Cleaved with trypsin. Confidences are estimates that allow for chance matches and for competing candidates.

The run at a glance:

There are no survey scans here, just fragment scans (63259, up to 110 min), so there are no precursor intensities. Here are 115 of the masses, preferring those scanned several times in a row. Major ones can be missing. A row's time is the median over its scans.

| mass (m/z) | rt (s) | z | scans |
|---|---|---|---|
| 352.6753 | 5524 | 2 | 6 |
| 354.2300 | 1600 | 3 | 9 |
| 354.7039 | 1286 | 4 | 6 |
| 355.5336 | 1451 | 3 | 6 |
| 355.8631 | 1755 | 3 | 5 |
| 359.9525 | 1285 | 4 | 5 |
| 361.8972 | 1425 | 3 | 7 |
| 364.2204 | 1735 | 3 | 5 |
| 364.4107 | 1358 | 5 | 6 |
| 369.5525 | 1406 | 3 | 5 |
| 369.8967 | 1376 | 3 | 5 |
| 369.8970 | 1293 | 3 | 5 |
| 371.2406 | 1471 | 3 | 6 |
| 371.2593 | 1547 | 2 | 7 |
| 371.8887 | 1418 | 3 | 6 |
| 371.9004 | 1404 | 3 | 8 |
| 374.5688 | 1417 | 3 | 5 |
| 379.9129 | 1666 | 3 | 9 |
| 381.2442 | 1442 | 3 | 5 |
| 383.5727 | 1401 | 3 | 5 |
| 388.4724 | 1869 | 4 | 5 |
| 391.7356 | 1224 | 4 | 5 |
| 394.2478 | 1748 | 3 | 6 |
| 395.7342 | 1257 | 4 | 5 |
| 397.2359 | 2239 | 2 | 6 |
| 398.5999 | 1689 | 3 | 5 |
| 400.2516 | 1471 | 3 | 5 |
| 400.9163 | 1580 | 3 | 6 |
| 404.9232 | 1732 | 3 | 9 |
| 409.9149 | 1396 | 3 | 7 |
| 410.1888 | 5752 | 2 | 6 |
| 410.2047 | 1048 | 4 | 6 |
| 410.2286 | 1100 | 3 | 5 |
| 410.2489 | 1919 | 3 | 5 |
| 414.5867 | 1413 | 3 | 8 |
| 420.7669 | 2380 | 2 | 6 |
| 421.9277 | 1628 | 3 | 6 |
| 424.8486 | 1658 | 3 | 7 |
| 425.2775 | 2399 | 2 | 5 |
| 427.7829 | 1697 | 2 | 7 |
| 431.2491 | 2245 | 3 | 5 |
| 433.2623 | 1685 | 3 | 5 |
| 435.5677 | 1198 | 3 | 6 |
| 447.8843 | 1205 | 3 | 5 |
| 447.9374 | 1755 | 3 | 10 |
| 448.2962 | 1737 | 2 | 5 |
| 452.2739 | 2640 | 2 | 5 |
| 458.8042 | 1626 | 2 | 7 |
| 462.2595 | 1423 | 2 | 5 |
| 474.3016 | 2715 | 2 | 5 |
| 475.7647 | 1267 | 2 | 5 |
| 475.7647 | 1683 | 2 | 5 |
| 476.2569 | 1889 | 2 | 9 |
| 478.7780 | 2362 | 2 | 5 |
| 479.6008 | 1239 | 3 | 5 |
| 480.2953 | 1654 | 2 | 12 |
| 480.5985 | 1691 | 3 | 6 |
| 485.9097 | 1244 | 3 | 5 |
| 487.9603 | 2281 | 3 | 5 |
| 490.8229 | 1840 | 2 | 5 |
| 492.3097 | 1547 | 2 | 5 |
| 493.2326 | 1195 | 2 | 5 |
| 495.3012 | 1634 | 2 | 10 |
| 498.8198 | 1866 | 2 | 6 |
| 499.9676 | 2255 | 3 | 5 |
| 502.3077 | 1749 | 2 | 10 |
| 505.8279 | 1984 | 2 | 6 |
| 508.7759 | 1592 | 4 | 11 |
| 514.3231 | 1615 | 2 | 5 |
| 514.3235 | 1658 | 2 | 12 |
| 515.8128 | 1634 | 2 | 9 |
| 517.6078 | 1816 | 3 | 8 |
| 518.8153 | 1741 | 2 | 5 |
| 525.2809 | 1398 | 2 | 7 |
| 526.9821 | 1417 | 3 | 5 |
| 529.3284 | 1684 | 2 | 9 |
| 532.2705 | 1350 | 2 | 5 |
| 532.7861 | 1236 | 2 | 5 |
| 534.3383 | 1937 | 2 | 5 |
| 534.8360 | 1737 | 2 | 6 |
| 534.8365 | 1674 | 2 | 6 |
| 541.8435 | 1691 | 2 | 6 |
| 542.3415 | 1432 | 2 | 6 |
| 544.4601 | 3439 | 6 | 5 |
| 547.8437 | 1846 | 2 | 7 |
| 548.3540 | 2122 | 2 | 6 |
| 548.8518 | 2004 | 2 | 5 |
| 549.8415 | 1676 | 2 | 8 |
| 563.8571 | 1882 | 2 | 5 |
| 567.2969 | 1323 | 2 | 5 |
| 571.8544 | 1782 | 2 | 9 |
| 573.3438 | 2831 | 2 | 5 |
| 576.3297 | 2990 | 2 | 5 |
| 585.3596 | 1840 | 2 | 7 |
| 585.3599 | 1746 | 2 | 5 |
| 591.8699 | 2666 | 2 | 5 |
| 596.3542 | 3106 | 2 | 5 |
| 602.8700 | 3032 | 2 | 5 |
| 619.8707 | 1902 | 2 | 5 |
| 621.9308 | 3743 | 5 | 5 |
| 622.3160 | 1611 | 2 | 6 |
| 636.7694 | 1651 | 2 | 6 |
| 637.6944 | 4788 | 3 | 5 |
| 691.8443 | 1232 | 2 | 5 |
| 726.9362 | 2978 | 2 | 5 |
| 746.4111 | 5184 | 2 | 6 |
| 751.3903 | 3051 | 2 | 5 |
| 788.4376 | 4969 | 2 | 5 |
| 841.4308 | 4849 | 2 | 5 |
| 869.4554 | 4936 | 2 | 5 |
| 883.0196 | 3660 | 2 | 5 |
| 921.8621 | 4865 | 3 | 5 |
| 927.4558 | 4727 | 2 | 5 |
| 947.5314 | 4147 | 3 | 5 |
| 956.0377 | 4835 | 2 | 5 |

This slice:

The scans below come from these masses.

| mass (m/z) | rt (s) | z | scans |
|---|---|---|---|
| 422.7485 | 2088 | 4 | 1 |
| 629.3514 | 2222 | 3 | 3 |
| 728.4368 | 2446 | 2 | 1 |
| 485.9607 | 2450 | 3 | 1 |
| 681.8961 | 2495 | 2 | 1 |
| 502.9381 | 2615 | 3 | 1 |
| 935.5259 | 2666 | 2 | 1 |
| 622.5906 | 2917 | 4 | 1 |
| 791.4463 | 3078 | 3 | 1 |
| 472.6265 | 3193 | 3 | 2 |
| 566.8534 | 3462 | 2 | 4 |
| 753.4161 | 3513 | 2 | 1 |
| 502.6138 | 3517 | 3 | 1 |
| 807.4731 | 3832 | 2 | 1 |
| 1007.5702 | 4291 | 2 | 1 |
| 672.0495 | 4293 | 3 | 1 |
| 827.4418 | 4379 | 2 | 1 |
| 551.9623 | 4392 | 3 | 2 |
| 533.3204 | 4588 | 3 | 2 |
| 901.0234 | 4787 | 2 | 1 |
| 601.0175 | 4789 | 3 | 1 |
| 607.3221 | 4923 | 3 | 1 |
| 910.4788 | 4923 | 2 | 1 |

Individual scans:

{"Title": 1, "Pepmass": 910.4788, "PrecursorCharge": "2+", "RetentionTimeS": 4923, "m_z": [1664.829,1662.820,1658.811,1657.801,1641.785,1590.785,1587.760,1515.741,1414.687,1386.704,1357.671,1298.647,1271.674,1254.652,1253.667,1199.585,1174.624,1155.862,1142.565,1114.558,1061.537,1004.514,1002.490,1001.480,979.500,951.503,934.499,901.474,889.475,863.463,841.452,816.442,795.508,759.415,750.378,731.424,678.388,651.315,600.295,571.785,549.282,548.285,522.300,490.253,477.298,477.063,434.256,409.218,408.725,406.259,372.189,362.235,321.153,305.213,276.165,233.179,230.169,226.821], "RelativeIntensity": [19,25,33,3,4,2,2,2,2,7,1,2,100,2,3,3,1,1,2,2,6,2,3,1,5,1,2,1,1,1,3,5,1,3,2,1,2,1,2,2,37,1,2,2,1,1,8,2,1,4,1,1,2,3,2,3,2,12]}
Peaks accounted for:
m/z 305.21: cleaved tag
m/z 321.15: y2-NH3
m/z 406.26: a1
m/z 409.22: y3
m/z 434.26: b1
m/z 522.30: y4
m/z 549.28: b2
m/z 651.32: int PLGYYG
m/z 678.39: y6
m/z 731.42: a4
m/z 759.42: b4
m/z 816.44: b5
m/z 841.45: y7
m/z 901.47: p-H2O(2+)
m/z 951.50: a6
m/z 979.50: b6
m/z 1004.51: y8
m/z 1061.54: y9
m/z 1142.57: b7
m/z 1174.62: y10
m/z 1199.59: b8
m/z 1254.65: y11-NH3
m/z 1271.67: y11
m/z 1298.65: b9
m/z 1386.70: y12
Candidates, best first: {"[TMTpro]-EDPLGYYGVLAYR": "firm"}

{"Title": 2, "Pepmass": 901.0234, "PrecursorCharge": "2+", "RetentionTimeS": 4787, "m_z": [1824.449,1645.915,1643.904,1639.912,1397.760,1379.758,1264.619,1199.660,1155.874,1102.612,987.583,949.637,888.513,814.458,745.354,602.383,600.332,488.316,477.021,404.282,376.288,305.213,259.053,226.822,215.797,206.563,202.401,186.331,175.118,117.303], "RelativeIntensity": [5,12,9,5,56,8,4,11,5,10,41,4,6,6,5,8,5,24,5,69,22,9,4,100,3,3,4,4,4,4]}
Peaks accounted for:
m/z 175.12: y1
m/z 305.21: cleaved tag
m/z 376.29: a1
m/z 404.28: b1
m/z 488.32: y4
m/z 600.33: y11(2+)
m/z 602.38: b3
m/z 814.46: b5
m/z 888.51: y8
m/z 987.58: y9
m/z 1102.61: y10
m/z 1199.66: y11
m/z 1379.76: y13-H2O
m/z 1397.76: y13
Candidates, best first: {"[TMTpro]-VPTPN[Deamidated]VSVVDLTVR": "firm"}

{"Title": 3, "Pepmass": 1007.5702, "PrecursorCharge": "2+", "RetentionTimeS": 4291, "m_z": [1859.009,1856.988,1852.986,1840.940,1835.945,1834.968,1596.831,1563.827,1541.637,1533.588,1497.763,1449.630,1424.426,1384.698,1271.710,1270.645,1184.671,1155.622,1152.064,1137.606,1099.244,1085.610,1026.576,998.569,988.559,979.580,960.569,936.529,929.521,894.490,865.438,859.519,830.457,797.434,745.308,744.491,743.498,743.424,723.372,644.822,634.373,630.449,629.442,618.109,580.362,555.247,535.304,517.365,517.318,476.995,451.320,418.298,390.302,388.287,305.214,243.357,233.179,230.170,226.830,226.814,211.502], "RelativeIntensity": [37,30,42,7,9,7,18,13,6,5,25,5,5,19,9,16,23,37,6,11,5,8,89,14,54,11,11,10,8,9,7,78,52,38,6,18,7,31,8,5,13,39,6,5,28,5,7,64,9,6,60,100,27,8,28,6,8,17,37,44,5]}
Peaks accounted for:
m/z 305.21: cleaved tag
m/z 390.30: a1
m/z 418.30: b1
m/z 451.32: y1
m/z 517.37: b2
m/z 580.36: y2
m/z 630.45: b3
m/z 743.42: y3
m/z 744.49: b4
m/z 830.46: y4
m/z 859.52: b5
m/z 929.52: y5
m/z 960.57: a6
m/z 988.56: b6
m/z 998.57: p-H2O(2+)
m/z 1026.58: y6
m/z 1085.61: b7
m/z 1137.61: y7-H2O
m/z 1155.62: y7
m/z 1184.67: b8
m/z 1270.65: y8
m/z 1271.71: b9
m/z 1384.70: y9
m/z 1497.76: y10
m/z 1563.83: b11
m/z 1596.83: y11
Candidates, best first: {"[TMTpro]-LVLNDEPVSYEK[TMTpro]": "firm"}

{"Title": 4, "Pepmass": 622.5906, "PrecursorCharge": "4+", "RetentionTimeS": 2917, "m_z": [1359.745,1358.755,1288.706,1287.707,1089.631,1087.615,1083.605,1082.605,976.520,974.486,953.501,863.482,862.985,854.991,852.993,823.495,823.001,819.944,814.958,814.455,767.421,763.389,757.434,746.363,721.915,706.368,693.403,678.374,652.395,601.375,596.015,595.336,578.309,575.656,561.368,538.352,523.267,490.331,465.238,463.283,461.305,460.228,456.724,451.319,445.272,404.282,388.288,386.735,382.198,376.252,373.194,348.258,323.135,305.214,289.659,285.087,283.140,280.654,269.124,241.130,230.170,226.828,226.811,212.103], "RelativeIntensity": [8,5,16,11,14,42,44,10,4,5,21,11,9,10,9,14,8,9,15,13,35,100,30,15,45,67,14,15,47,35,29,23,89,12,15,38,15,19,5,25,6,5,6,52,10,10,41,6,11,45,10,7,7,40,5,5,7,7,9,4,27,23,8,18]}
Peaks accounted for:
m/z 212.10: int PN
m/z 269.12: int GPN
m/z 283.14: int QGP
m/z 305.21: cleaved tag
m/z 348.26: a1
m/z 376.25: b1
m/z 445.27: b2-H2O
m/z 451.32: y1
m/z 463.28: b2
m/z 490.33: int GK[TMTpro]
m/z 538.35: y2
m/z 561.37: int AGK[TMTpro]
m/z 575.66: y10(3+)
m/z 578.31: b3
m/z 652.40: y3
m/z 678.37: a4
m/z 693.40: y6(2+)
m/z 706.37: b4
m/z 721.92: y7(2+)
m/z 746.36: b5-NH3
m/z 757.43: y8(2+)
m/z 763.39: b5
m/z 767.42: y4
m/z 814.46: y9(2+)
m/z 814.96: y9(2+) 13C
m/z 862.99: y10(2+)
m/z 863.48: y10(2+) 13C
m/z 953.50: y5
m/z 974.49: b7
Candidates, best first: {"[TMTpro]-ASDQGPNAGK[TMTpro]WDNSK[TMTpro]": "firm"}

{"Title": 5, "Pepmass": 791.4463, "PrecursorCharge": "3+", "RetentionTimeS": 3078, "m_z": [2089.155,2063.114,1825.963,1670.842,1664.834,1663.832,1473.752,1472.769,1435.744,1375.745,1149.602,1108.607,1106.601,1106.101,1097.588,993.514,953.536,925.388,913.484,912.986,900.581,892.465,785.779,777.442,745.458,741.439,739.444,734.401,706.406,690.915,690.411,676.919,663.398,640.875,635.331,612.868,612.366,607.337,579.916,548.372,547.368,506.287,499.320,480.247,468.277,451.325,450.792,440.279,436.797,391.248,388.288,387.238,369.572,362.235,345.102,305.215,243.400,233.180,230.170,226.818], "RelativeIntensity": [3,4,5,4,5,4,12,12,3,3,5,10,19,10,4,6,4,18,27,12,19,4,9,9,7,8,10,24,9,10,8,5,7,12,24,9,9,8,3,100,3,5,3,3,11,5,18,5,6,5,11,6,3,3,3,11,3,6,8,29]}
Peaks accounted for:
m/z 305.22: cleaved tag
m/z 345.10: int DND
m/z 440.28: a1
m/z 450.79: b2(2+)
m/z 451.33: y1
m/z 468.28: b1
m/z 480.25: int PPEGV
m/z 499.32: b3(2+)
m/z 548.37: y2
m/z 612.37: b5(2+)
m/z 612.87: b5(2+) 13C
m/z 640.88: b6(2+)
m/z 663.40: y3
m/z 690.41: b7(2+)
m/z 690.92: b7(2+) 13C
m/z 777.44: y4
m/z 785.78: p-NH3(3+)
m/z 892.47: y5
m/z 900.58: b2
m/z 912.99: b11(2+)
m/z 993.51: y6
m/z 1149.60: y8
m/z 1472.77: y11
Candidates, best first: {"[TMTpro]-YK[TMTpro]PPEGVTDNDPK[TMTpro]": "firm"}

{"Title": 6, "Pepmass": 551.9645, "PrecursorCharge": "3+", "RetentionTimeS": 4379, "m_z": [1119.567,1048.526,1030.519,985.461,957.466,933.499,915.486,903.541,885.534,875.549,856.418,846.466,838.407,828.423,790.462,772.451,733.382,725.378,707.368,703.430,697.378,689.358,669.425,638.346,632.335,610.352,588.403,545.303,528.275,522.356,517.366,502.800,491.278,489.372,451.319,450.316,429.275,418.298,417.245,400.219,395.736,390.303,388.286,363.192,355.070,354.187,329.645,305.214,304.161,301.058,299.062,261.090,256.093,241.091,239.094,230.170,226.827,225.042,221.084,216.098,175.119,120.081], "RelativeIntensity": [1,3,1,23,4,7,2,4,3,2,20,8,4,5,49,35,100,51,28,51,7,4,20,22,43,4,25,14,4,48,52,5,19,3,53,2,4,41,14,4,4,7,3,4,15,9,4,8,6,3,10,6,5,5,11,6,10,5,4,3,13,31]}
Peaks accounted for:
m/z 120.08: F immonium
m/z 305.21: cleaved tag
m/z 451.32: y1
m/z 491.28: b2
m/z 522.36: y2
m/z 610.35: a3
m/z 638.35: b3
m/z 669.43: y3
m/z 697.38: a4
m/z 707.37: b4-H2O
m/z 725.38: b4
m/z 828.42: a5
m/z 838.41: b5-H2O
m/z 856.42: b5
m/z 957.47: a6
m/z 985.46: b6
Candidates, best first: {"[TMTpro]-GEFSMEFAK[TMTpro]": "firm"}

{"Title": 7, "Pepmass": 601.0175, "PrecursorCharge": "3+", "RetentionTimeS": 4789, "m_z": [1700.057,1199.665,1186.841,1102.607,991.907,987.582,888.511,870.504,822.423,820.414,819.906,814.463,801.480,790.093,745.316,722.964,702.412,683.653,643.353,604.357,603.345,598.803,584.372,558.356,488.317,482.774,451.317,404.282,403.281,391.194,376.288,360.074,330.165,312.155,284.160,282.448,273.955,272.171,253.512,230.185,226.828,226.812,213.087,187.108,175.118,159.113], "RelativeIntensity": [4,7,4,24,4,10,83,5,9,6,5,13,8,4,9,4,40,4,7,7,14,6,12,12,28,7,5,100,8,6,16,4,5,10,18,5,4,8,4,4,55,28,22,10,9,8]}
The same neutral mass as scan 2, at another charge and at about the same time. Shared peaks include scan 2's b1, b5, y1, y4, y8, y9, y10 and y11.
Peaks accounted for:
m/z 159.11: int VS-CO
m/z 175.12: y1
m/z 187.11: int VS
m/z 213.09: int PN[Deamidated]
m/z 312.16: int PN[Deamidated]V
m/z 330.17: int DLT
m/z 376.29: a1
m/z 404.28: b1
m/z 488.32: y4
m/z 584.37: b3-H2O
m/z 603.35: y5
m/z 702.41: y6
m/z 801.48: y7
m/z 814.46: b5
m/z 870.50: y8-H2O
m/z 888.51: y8
m/z 987.58: y9
m/z 1102.61: y10
m/z 1199.67: y11
Candidates, best first: {"[TMTpro]-VPTPN[Deamidated]VSVVDLTVR": "firm"}

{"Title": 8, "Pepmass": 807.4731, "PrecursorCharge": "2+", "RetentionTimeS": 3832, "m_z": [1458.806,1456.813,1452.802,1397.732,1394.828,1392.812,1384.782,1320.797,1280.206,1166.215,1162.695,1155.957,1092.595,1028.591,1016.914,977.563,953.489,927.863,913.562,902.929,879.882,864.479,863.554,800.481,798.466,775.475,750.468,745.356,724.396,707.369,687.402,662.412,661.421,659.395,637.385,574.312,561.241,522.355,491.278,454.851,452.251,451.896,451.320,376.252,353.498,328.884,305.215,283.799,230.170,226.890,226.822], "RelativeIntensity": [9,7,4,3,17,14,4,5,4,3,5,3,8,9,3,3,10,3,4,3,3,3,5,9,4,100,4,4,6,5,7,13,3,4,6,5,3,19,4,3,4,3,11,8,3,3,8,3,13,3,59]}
Peaks accounted for:
m/z 305.22: cleaved tag
m/z 451.32: y1
m/z 452.25: b1
m/z 522.36: y2
m/z 574.31: b3-CH4SO
m/z 637.39: y3
m/z 687.40: b4-CH4SO
m/z 750.47: y4
m/z 775.48: p-CH4SO(2+)
m/z 798.47: p-H2O(2+)
m/z 800.48: b5-CH4SO
m/z 863.55: y5
m/z 864.48: b5
m/z 913.56: b6-CH4SO
m/z 977.56: b6
m/z 1028.59: b7-CH4SO
m/z 1092.60: b7
m/z 1162.70: y8
Candidates, best first: {"[TMTpro]-M[Oxidation]GEIIIDAK[TMTpro]": "firm"}

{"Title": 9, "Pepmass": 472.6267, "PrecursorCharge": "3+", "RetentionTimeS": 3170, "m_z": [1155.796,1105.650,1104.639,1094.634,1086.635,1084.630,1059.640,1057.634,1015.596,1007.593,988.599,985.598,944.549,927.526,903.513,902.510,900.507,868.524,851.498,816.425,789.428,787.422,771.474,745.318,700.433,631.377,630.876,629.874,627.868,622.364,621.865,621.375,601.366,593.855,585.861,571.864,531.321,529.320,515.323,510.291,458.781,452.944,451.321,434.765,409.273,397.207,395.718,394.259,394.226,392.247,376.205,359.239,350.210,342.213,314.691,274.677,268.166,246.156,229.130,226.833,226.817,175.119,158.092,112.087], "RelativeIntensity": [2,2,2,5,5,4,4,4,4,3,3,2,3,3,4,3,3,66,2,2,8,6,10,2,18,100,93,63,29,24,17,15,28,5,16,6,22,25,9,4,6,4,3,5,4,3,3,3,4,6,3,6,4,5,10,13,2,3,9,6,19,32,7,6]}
Peaks accounted for:
m/z 112.09: R-NH3 immonium
m/z 158.09: y1-NH3
m/z 175.12: y1
m/z 229.13: y2-NH3
m/z 246.16: y2
m/z 268.17: int PAV
m/z 274.68: b2(2+)
m/z 314.69: b3-NH3(2+)
m/z 342.21: y3-NH3
m/z 350.21: b4-NH3(2+)
m/z 359.24: y3
m/z 392.25: b1
m/z 397.21: int PAVE
m/z 434.77: y8(2+)
m/z 510.29: int PAVEL
m/z 529.32: b7(2+)
m/z 531.32: b2-NH3
m/z 585.86: b8(2+)
m/z 601.37: y5
m/z 621.38: b9(2+)
m/z 700.43: y6
m/z 771.47: y7
m/z 851.50: y8-NH3
m/z 868.52: y8
m/z 927.53: b6-NH3
m/z 944.55: b6
m/z 1007.59: y9-NH3
m/z 1057.63: b7
Candidates, best first: {"[TMTpro]-SRPAVELLAR": "firm"}

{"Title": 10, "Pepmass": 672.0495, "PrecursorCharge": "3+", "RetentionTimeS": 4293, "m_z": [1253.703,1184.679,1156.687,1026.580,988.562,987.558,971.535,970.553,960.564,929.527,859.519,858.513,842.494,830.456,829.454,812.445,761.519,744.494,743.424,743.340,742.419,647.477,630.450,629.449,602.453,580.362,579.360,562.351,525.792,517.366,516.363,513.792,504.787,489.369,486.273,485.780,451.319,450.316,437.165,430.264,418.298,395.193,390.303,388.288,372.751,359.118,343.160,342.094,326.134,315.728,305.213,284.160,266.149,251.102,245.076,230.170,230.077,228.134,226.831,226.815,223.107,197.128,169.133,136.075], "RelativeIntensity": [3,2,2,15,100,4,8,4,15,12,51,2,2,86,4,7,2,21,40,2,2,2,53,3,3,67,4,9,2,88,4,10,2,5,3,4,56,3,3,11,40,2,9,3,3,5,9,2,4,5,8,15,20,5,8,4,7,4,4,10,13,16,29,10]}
Same neutral mass as scan 3, in a different charge state and at about the same time. The peaks in common include scan 3's b6, b8, y1, y2, y3, y4, y5 and y6.
Peaks accounted for:
m/z 136.08: Y immonium
m/z 169.13: int PV-CO
m/z 197.13: int PV
m/z 223.11: int SY-CO
m/z 228.13: int LN
m/z 230.08: int ND
m/z 245.08: int DE
m/z 251.10: int SY
m/z 266.15: int PVS-H2O
m/z 284.16: int PVS
m/z 305.21: cleaved tag
m/z 343.16: int LND
m/z 359.12: int NDE
m/z 390.30: a1
m/z 418.30: b1
m/z 451.32: y1
m/z 489.37: a2
m/z 504.79: y6-H2O(2+)
m/z 513.79: y6(2+)
m/z 517.37: b2
m/z 562.35: y2-H2O
m/z 580.36: y2
m/z 602.45: a3
m/z 630.45: b3
m/z 743.42: y3
m/z 744.49: b4
m/z 812.45: y4-H2O
m/z 830.46: y4
m/z 842.49: b5-NH3
m/z 859.52: b5
m/z 929.53: y5
m/z 960.56: a6
m/z 970.55: b6-H2O
m/z 971.54: b6-NH3
m/z 988.56: b6
m/z 1026.58: y6
m/z 1156.69: a8
m/z 1184.68: b8
m/z 1253.70: b9-H2O
Candidates, best first: {"[TMTpro]-LVLNDEPVSYEK[TMTpro]": "firm"}

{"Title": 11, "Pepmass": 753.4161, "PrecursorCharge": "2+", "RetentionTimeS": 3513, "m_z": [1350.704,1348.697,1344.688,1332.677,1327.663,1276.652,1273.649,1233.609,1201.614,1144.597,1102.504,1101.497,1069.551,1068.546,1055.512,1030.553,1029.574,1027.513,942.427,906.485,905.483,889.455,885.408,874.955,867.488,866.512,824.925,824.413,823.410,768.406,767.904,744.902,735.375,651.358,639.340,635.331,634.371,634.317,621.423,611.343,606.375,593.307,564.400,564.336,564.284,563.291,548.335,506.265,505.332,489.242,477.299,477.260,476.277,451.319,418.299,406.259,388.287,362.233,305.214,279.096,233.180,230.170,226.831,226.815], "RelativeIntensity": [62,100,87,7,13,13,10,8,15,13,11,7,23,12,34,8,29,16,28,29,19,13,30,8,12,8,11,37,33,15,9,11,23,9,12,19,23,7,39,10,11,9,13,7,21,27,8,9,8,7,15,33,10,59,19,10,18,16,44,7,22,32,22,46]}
Peaks accounted for:
m/z 305.21: cleaved tag
m/z 362.23: b1
m/z 451.32: y1
m/z 476.28: b2
m/z 564.28: y7-NH3(2+)
m/z 564.40: y2
m/z 611.34: a3
m/z 621.42: y3
m/z 639.34: b3
m/z 744.90: p-NH3(2+)
m/z 867.49: y5
m/z 885.41: b5
m/z 942.43: b6
m/z 1027.51: a7
m/z 1030.55: y6
m/z 1055.51: b7
m/z 1144.60: y7
Candidates, best first: {"[TMTpro]-GNYN[Deamidated]MGLK[TMTpro]": "good"}

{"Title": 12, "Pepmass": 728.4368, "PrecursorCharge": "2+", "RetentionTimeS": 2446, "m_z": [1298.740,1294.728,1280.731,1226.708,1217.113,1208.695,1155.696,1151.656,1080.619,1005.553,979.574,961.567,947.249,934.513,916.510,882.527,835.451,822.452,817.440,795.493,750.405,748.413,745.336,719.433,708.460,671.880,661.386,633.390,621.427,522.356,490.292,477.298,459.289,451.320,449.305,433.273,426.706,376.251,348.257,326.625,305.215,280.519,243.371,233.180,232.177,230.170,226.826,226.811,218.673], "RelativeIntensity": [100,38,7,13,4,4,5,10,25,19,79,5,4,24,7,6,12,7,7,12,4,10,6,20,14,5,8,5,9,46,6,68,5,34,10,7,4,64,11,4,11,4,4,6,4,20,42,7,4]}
Peaks accounted for:
m/z 305.22: cleaved tag
m/z 348.26: a1
m/z 376.25: b1
m/z 449.31: a2
m/z 451.32: y1
m/z 459.29: b2-H2O
m/z 477.30: b2
m/z 490.29: y7(2+)
m/z 522.36: y2
m/z 621.43: y3
m/z 633.39: a4
m/z 661.39: b4
m/z 708.46: y4
m/z 719.43: p-H2O(2+)
m/z 748.41: b5
m/z 795.49: y5
m/z 817.44: b6-H2O
m/z 835.45: b6
m/z 882.53: y6
m/z 916.51: b7-H2O
m/z 934.51: b7
m/z 961.57: y7-H2O
m/z 979.57: y7
m/z 1005.55: b8
m/z 1080.62: y8
Candidates, best first: {"[TMTpro]-ATPSSSVAK[TMTpro]": "firm"}

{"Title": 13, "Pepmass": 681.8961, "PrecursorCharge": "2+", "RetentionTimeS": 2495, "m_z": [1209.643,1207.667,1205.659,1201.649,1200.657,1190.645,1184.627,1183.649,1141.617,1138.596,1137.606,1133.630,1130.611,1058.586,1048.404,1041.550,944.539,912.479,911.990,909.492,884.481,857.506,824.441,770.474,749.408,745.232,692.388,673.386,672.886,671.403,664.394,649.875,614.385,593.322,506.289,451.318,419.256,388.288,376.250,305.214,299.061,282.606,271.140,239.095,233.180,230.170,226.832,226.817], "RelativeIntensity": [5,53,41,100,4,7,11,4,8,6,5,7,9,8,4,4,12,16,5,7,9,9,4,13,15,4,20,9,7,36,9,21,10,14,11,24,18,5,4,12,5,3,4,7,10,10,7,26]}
Peaks accounted for:
m/z 305.21: cleaved tag
m/z 419.26: b1
m/z 451.32: y1
m/z 506.29: b2
m/z 593.32: b3
m/z 614.39: y2
m/z 664.39: a4
m/z 671.40: y3
m/z 672.89: p-H2O(2+)
m/z 673.39: p-NH3(2+)
m/z 692.39: b4
m/z 749.41: b5
m/z 770.47: y4
m/z 857.51: y5
m/z 884.48: a6
m/z 912.48: b6
m/z 944.54: y6
Candidates, best first: {"[TMTpro]-NSSVGYK[TMTpro]": "firm"}

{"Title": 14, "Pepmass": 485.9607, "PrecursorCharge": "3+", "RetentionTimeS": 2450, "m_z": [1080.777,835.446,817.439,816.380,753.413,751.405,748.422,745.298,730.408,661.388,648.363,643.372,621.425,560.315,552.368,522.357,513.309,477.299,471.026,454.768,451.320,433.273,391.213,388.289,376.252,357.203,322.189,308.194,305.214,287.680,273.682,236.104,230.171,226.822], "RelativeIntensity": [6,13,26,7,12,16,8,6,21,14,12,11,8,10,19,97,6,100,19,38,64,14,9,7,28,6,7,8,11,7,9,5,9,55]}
The same neutral mass as scan 12, in a different charge state and at about the same time. Recurring here: scan 12's b1, b2, b4, b5, b6, y1, y2 and y3.
Peaks accounted for:
m/z 305.21: cleaved tag
m/z 376.25: b1
m/z 451.32: y1
m/z 477.30: b2
m/z 522.36: y2
m/z 621.43: y3
m/z 643.37: b4-H2O
m/z 661.39: b4
m/z 730.41: b5-H2O
m/z 748.42: b5
m/z 817.44: b6-H2O
m/z 835.45: b6
Candidates, best first: {"[TMTpro]-ATPSSSVAK[TMTpro]": "firm"}

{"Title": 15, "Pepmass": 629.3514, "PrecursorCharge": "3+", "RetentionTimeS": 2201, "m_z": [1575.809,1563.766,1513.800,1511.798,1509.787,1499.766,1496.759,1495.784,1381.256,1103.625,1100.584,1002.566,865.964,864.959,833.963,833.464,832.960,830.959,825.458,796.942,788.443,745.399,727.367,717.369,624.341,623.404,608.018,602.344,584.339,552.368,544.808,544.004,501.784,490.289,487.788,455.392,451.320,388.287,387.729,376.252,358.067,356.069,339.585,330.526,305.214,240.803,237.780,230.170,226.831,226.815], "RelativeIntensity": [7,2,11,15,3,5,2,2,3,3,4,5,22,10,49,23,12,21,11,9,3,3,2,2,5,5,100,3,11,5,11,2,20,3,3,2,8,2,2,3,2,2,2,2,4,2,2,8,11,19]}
Peaks accounted for:
m/z 305.21: cleaved tag
m/z 376.25: b1
m/z 387.73: b4(2+)
m/z 451.32: y1
m/z 490.29: b2
m/z 501.78: b6(2+)
m/z 552.37: y2
m/z 608.02: p-CH4SO(3+)
m/z 623.40: y3
m/z 1002.57: b6
Candidates, best first: {"[TMTpro]-ANQRLDNM[Oxidation]ATK[TMTpro]": "good"}

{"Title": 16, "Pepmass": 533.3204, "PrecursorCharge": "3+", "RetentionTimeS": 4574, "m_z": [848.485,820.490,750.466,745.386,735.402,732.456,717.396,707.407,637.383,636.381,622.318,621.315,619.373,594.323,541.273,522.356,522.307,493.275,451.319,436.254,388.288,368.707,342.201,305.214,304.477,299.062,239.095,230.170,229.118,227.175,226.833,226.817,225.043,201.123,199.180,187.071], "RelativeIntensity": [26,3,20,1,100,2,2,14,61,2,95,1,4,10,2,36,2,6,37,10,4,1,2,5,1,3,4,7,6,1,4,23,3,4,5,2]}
Relative to scan 8, this peptide measures about 15.99 Da lighter. Recurring here: that scan's y1, y2, y3 and y4. Shifted by that mass: scan 8's b1 to 436.25, b5 to 848.49.
Peaks accounted for:
m/z 187.07: int GE
m/z 199.18: int II-CO
m/z 201.12: int ID-CO
m/z 227.18: int II
m/z 229.12: int ID
m/z 305.21: cleaved tag
m/z 342.20: int IID
m/z 436.25: b1
m/z 451.32: y1
m/z 493.28: b2
m/z 522.36: y2
m/z 594.32: a3
m/z 619.37: y3-H2O
m/z 622.32: b3
m/z 637.38: y3
m/z 707.41: a4
m/z 717.40: b4-H2O
m/z 732.46: y4-H2O
m/z 735.40: b4
m/z 750.47: y4
m/z 820.49: a5
m/z 848.49: b5
Candidates, best first: {"[TMTpro]-MGEIIIDAK[TMTpro]": "firm"}

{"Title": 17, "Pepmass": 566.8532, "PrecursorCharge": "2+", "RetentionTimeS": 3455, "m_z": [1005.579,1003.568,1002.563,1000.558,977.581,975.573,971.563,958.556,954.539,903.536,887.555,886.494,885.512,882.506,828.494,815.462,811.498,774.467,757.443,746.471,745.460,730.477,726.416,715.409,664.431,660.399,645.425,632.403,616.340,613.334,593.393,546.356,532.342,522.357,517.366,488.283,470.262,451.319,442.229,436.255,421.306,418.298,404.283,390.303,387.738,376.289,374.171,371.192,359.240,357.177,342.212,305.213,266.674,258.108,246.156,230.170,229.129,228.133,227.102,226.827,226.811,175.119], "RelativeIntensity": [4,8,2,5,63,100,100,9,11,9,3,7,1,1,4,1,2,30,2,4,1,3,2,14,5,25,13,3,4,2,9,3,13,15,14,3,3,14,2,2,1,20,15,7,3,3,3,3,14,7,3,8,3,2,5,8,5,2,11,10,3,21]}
Peaks accounted for:
m/z 175.12: y1
m/z 229.13: y2-NH3
m/z 246.16: y2
m/z 305.21: cleaved tag
m/z 342.21: y3-NH3
m/z 357.18: int VQE
m/z 359.24: y3
m/z 371.19: int QEI
m/z 390.30: a1
m/z 418.30: b1
m/z 442.23: int QEIA
m/z 470.26: int VQEI
m/z 488.28: y4
m/z 517.37: b2
m/z 616.34: y5
m/z 645.43: b3
m/z 715.41: y6
m/z 746.47: a4
m/z 757.44: b4-NH3
m/z 774.47: b4
m/z 887.56: b5
Candidates, best first: {"[TMTpro]-IVQEIAR": "firm"}
Apparently also in the isolation window: [TMTpro]-VQQPEFAAAK[TMTpro], charge 3, m/z 566.33; its peaks: y1 451.32, y2 522.36, b2 532.34, y3 593.39, b3 660.40, y4 664.43, y5 811.50, b5 886.49

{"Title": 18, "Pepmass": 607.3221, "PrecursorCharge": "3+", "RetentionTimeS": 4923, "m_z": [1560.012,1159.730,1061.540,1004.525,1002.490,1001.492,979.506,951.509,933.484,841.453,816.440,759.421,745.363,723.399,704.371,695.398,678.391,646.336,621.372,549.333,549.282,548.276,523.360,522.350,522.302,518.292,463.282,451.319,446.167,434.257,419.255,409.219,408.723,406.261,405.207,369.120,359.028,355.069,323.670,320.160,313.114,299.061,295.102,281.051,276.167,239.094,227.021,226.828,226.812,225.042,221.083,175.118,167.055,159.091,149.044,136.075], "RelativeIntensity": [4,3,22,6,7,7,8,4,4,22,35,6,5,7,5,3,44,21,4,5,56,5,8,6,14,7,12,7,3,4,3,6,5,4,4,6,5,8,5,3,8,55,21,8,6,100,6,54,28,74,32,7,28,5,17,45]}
The same neutral mass as scan 1, at another charge and at about the same time. Recurring here: that scan's b5, b6, y3, y4, y6, y7, y8 and y9.
Peaks accounted for:
m/z 136.08: Y immonium
m/z 175.12: y1
m/z 320.16: int YGV
m/z 406.26: a1
m/z 409.22: y3
m/z 434.26: b1
m/z 522.30: y4
m/z 549.28: b2
m/z 621.37: y5
m/z 646.34: b3
m/z 678.39: y6
m/z 759.42: b4
m/z 816.44: b5
m/z 841.45: y7
m/z 951.51: a6
m/z 979.51: b6
m/z 1004.53: y8
m/z 1061.54: y9
Candidates, best first: {"[TMTpro]-EDPLGYYGVLAYR": "firm"}

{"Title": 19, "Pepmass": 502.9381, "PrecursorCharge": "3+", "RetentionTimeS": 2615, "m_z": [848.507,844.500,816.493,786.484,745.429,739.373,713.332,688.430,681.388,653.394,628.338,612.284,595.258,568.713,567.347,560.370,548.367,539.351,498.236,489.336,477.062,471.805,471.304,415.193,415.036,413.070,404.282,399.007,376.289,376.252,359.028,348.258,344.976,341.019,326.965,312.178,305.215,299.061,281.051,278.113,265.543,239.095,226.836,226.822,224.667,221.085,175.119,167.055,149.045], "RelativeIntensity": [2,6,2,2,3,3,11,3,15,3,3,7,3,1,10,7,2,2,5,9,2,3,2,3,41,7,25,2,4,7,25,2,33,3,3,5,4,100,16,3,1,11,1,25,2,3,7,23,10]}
Peaks accounted for:
m/z 175.12: y1
m/z 305.22: cleaved tag
m/z 312.18: y2
m/z 376.29: a1
m/z 404.28: b1
m/z 498.24: y4
m/z 539.35: a2
m/z 567.35: b2
m/z 595.26: y5-NH3
m/z 612.28: y5
m/z 653.39: a3
m/z 681.39: b3
m/z 713.33: y6
Candidates, best first: {"[TMTpro]-VYNITNGEHR": "firm"}

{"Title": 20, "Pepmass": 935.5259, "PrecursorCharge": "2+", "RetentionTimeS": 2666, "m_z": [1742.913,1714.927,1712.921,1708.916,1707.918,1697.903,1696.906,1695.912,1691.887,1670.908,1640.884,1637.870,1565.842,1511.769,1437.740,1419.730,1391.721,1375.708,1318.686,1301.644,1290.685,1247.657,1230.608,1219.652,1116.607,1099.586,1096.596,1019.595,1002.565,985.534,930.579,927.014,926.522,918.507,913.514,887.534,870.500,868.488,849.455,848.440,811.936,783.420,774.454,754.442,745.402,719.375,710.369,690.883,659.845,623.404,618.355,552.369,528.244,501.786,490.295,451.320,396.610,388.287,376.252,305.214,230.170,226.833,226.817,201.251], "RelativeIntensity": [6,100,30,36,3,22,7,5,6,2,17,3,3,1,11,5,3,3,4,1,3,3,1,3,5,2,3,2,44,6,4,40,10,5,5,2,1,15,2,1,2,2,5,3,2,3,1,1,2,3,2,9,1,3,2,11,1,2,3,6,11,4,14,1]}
Compared with scan 15, the neutral mass is about 16.00 Da lighter. The peaks in common include scan 15's b1, b2, b6, b6(2+), y1, y2 and y3.
Peaks accounted for:
m/z 305.21: cleaved tag
m/z 376.25: b1
m/z 451.32: y1
m/z 490.30: b2
m/z 501.79: b6(2+)
m/z 552.37: y2
m/z 618.36: b3
m/z 623.40: y3
m/z 659.85: b9(2+)
m/z 690.88: y9(2+)
m/z 710.37: b10(2+)
m/z 754.44: y4
m/z 774.45: b4
m/z 868.49: y5
m/z 887.53: b5
m/z 926.52: p-H2O(2+)
m/z 927.01: p-NH3(2+)
m/z 985.53: b6-NH3
m/z 1002.57: b6
m/z 1096.60: y7
m/z 1099.59: b7-NH3
m/z 1116.61: b7
m/z 1219.65: a8
m/z 1247.66: b8
m/z 1290.69: a9
m/z 1318.69: b9
m/z 1419.73: b10
Candidates, best first: {"[TMTpro]-ANQRLDNMATK[TMTpro]": "firm"}

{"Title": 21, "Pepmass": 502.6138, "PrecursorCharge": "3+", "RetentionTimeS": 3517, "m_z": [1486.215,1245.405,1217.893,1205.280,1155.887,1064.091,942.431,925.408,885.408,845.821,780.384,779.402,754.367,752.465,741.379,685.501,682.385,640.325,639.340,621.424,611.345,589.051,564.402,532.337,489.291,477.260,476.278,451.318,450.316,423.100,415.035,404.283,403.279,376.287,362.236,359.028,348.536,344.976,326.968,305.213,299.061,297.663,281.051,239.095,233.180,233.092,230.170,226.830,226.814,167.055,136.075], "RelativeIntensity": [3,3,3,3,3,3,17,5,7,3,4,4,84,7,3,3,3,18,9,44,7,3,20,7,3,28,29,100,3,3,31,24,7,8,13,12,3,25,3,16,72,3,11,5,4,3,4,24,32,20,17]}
Same neutral mass as scan 11, in a different charge state and at about the same time. A modification may sit on another residue here, which would move the fragments between the two sites. Shared peaks include scan 11's b1, b5, b6, y1, y2 and y3.
Peaks accounted for:
m/z 136.08: Y immonium
m/z 305.21: cleaved tag
m/z 362.24: b1
m/z 451.32: y1
m/z 477.26: b2
m/z 564.40: y2
m/z 621.42: y3
m/z 640.33: b3
m/z 752.47: y4
m/z 754.37: b4
m/z 885.41: b5
m/z 925.41: b6-NH3
m/z 942.43: b6
Candidates, best first: {"[TMTpro]-GN[Deamidated]YNMGLK[TMTpro]": "tentative", "[TMTpro]-GNYN[Deamidated]MGLK[TMTpro]": "tentative"}
Same sequence; the site is what is uncertain.

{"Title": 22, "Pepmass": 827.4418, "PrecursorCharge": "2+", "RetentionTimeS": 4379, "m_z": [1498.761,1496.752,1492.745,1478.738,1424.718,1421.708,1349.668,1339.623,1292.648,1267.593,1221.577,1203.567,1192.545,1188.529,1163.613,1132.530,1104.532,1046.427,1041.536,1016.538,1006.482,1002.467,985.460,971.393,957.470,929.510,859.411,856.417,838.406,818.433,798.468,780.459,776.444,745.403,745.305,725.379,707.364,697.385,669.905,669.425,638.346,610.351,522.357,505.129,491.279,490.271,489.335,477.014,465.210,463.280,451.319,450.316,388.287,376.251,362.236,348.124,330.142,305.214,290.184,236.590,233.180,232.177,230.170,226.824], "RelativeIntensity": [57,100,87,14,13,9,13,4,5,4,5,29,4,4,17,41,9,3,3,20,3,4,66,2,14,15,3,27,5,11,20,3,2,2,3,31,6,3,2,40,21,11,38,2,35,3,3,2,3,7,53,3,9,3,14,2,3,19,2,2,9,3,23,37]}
The same neutral mass as scan 6, at another charge and at about the same time. Shared peaks include scan 6's b2, b3, b4, b5, b6, y1, y2 and y3.
Peaks accounted for:
m/z 305.21: cleaved tag
m/z 348.12: int SME
m/z 362.24: b1
m/z 451.32: y1
m/z 463.28: a2
m/z 491.28: b2
m/z 522.36: y2
m/z 610.35: a3
m/z 638.35: b3
m/z 669.43: y3
m/z 697.39: a4
m/z 707.36: b4-H2O
m/z 725.38: b4
m/z 780.46: y4-H2O
m/z 798.47: y4
m/z 818.43: p-H2O(2+)
m/z 838.41: b5-H2O
m/z 856.42: b5
m/z 929.51: y5
m/z 957.47: a6
m/z 985.46: b6
m/z 1016.54: y6
m/z 1104.53: a7
m/z 1132.53: b7
m/z 1163.61: y7
m/z 1203.57: b8
m/z 1292.65: y8
Candidates, best first: {"[TMTpro]-GEFSMEFAK[TMTpro]": "firm"}

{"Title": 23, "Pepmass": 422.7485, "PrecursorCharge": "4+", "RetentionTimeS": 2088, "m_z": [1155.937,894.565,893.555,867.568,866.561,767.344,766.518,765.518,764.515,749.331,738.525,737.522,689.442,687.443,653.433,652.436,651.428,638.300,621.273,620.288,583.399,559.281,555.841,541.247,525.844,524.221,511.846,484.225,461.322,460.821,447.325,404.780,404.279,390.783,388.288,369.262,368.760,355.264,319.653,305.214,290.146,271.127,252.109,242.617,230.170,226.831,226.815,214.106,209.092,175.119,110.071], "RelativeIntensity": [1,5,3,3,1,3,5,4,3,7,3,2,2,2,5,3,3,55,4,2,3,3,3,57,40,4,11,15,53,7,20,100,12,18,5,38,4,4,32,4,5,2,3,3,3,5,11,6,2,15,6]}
Peaks accounted for:
m/z 110.07: H immonium
m/z 175.12: y1
m/z 214.11: y3(2+)
m/z 242.62: y4(2+)
m/z 252.11: int GGH
m/z 271.13: y5(2+)
m/z 290.15: y2
m/z 305.21: cleaved tag
m/z 319.65: y6(2+)
m/z 369.26: b1(2+)
m/z 404.78: b2(2+)
m/z 461.32: b3(2+)
m/z 484.23: y4
m/z 524.22: y5-NH3
m/z 525.84: b4(2+)
m/z 541.25: y5
m/z 620.29: y6-H2O
m/z 621.27: y6-NH3
m/z 638.30: y6
m/z 737.52: b1
m/z 749.33: y7-H2O
m/z 767.34: y7
Candidates, best first: {"[TMTpro]-K[TMTpro]ALEPGGHDR": "firm"}

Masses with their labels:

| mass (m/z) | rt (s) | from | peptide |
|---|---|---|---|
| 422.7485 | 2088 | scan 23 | [TMTpro]-K[TMTpro]ALEPGGHDR |
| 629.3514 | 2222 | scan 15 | [TMTpro]-ANQRLDNM[Oxidation]ATK[TMTpro] |
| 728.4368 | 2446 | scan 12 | [TMTpro]-ATPSSSVAK[TMTpro] |
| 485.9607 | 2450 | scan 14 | [TMTpro]-ATPSSSVAK[TMTpro] |
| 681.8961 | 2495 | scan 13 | [TMTpro]-NSSVGYK[TMTpro] |
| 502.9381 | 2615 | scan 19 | [TMTpro]-VYNITNGEHR |
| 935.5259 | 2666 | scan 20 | [TMTpro]-ANQRLDNMATK[TMTpro] |
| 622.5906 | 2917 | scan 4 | [TMTpro]-ASDQGPNAGK[TMTpro]WDNSK[TMTpro] |
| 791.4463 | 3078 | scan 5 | [TMTpro]-YK[TMTpro]PPEGVTDNDPK[TMTpro] |
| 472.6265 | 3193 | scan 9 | [TMTpro]-SRPAVELLAR |
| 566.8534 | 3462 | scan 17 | [TMTpro]-IVQEIAR |
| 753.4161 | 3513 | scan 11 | [TMTpro]-GNYN[Deamidated]MGLK[TMTpro] |
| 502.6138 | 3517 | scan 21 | [TMTpro]-GN[Deamidated]YNMGLK[TMTpro] (site uncertain) |
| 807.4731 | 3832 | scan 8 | [TMTpro]-M[Oxidation]GEIIIDAK[TMTpro] |
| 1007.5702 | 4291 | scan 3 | [TMTpro]-LVLNDEPVSYEK[TMTpro] |
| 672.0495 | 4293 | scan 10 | [TMTpro]-LVLNDEPVSYEK[TMTpro] |
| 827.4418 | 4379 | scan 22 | [TMTpro]-GEFSMEFAK[TMTpro] |
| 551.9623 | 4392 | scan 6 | [TMTpro]-GEFSMEFAK[TMTpro] |
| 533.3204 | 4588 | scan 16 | [TMTpro]-MGEIIIDAK[TMTpro] |
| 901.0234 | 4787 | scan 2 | [TMTpro]-VPTPN[Deamidated]VSVVDLTVR |
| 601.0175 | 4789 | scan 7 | [TMTpro]-VPTPN[Deamidated]VSVVDLTVR |
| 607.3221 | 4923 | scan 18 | [TMTpro]-EDPLGYYGVLAYR |
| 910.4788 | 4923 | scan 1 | [TMTpro]-EDPLGYYGVLAYR |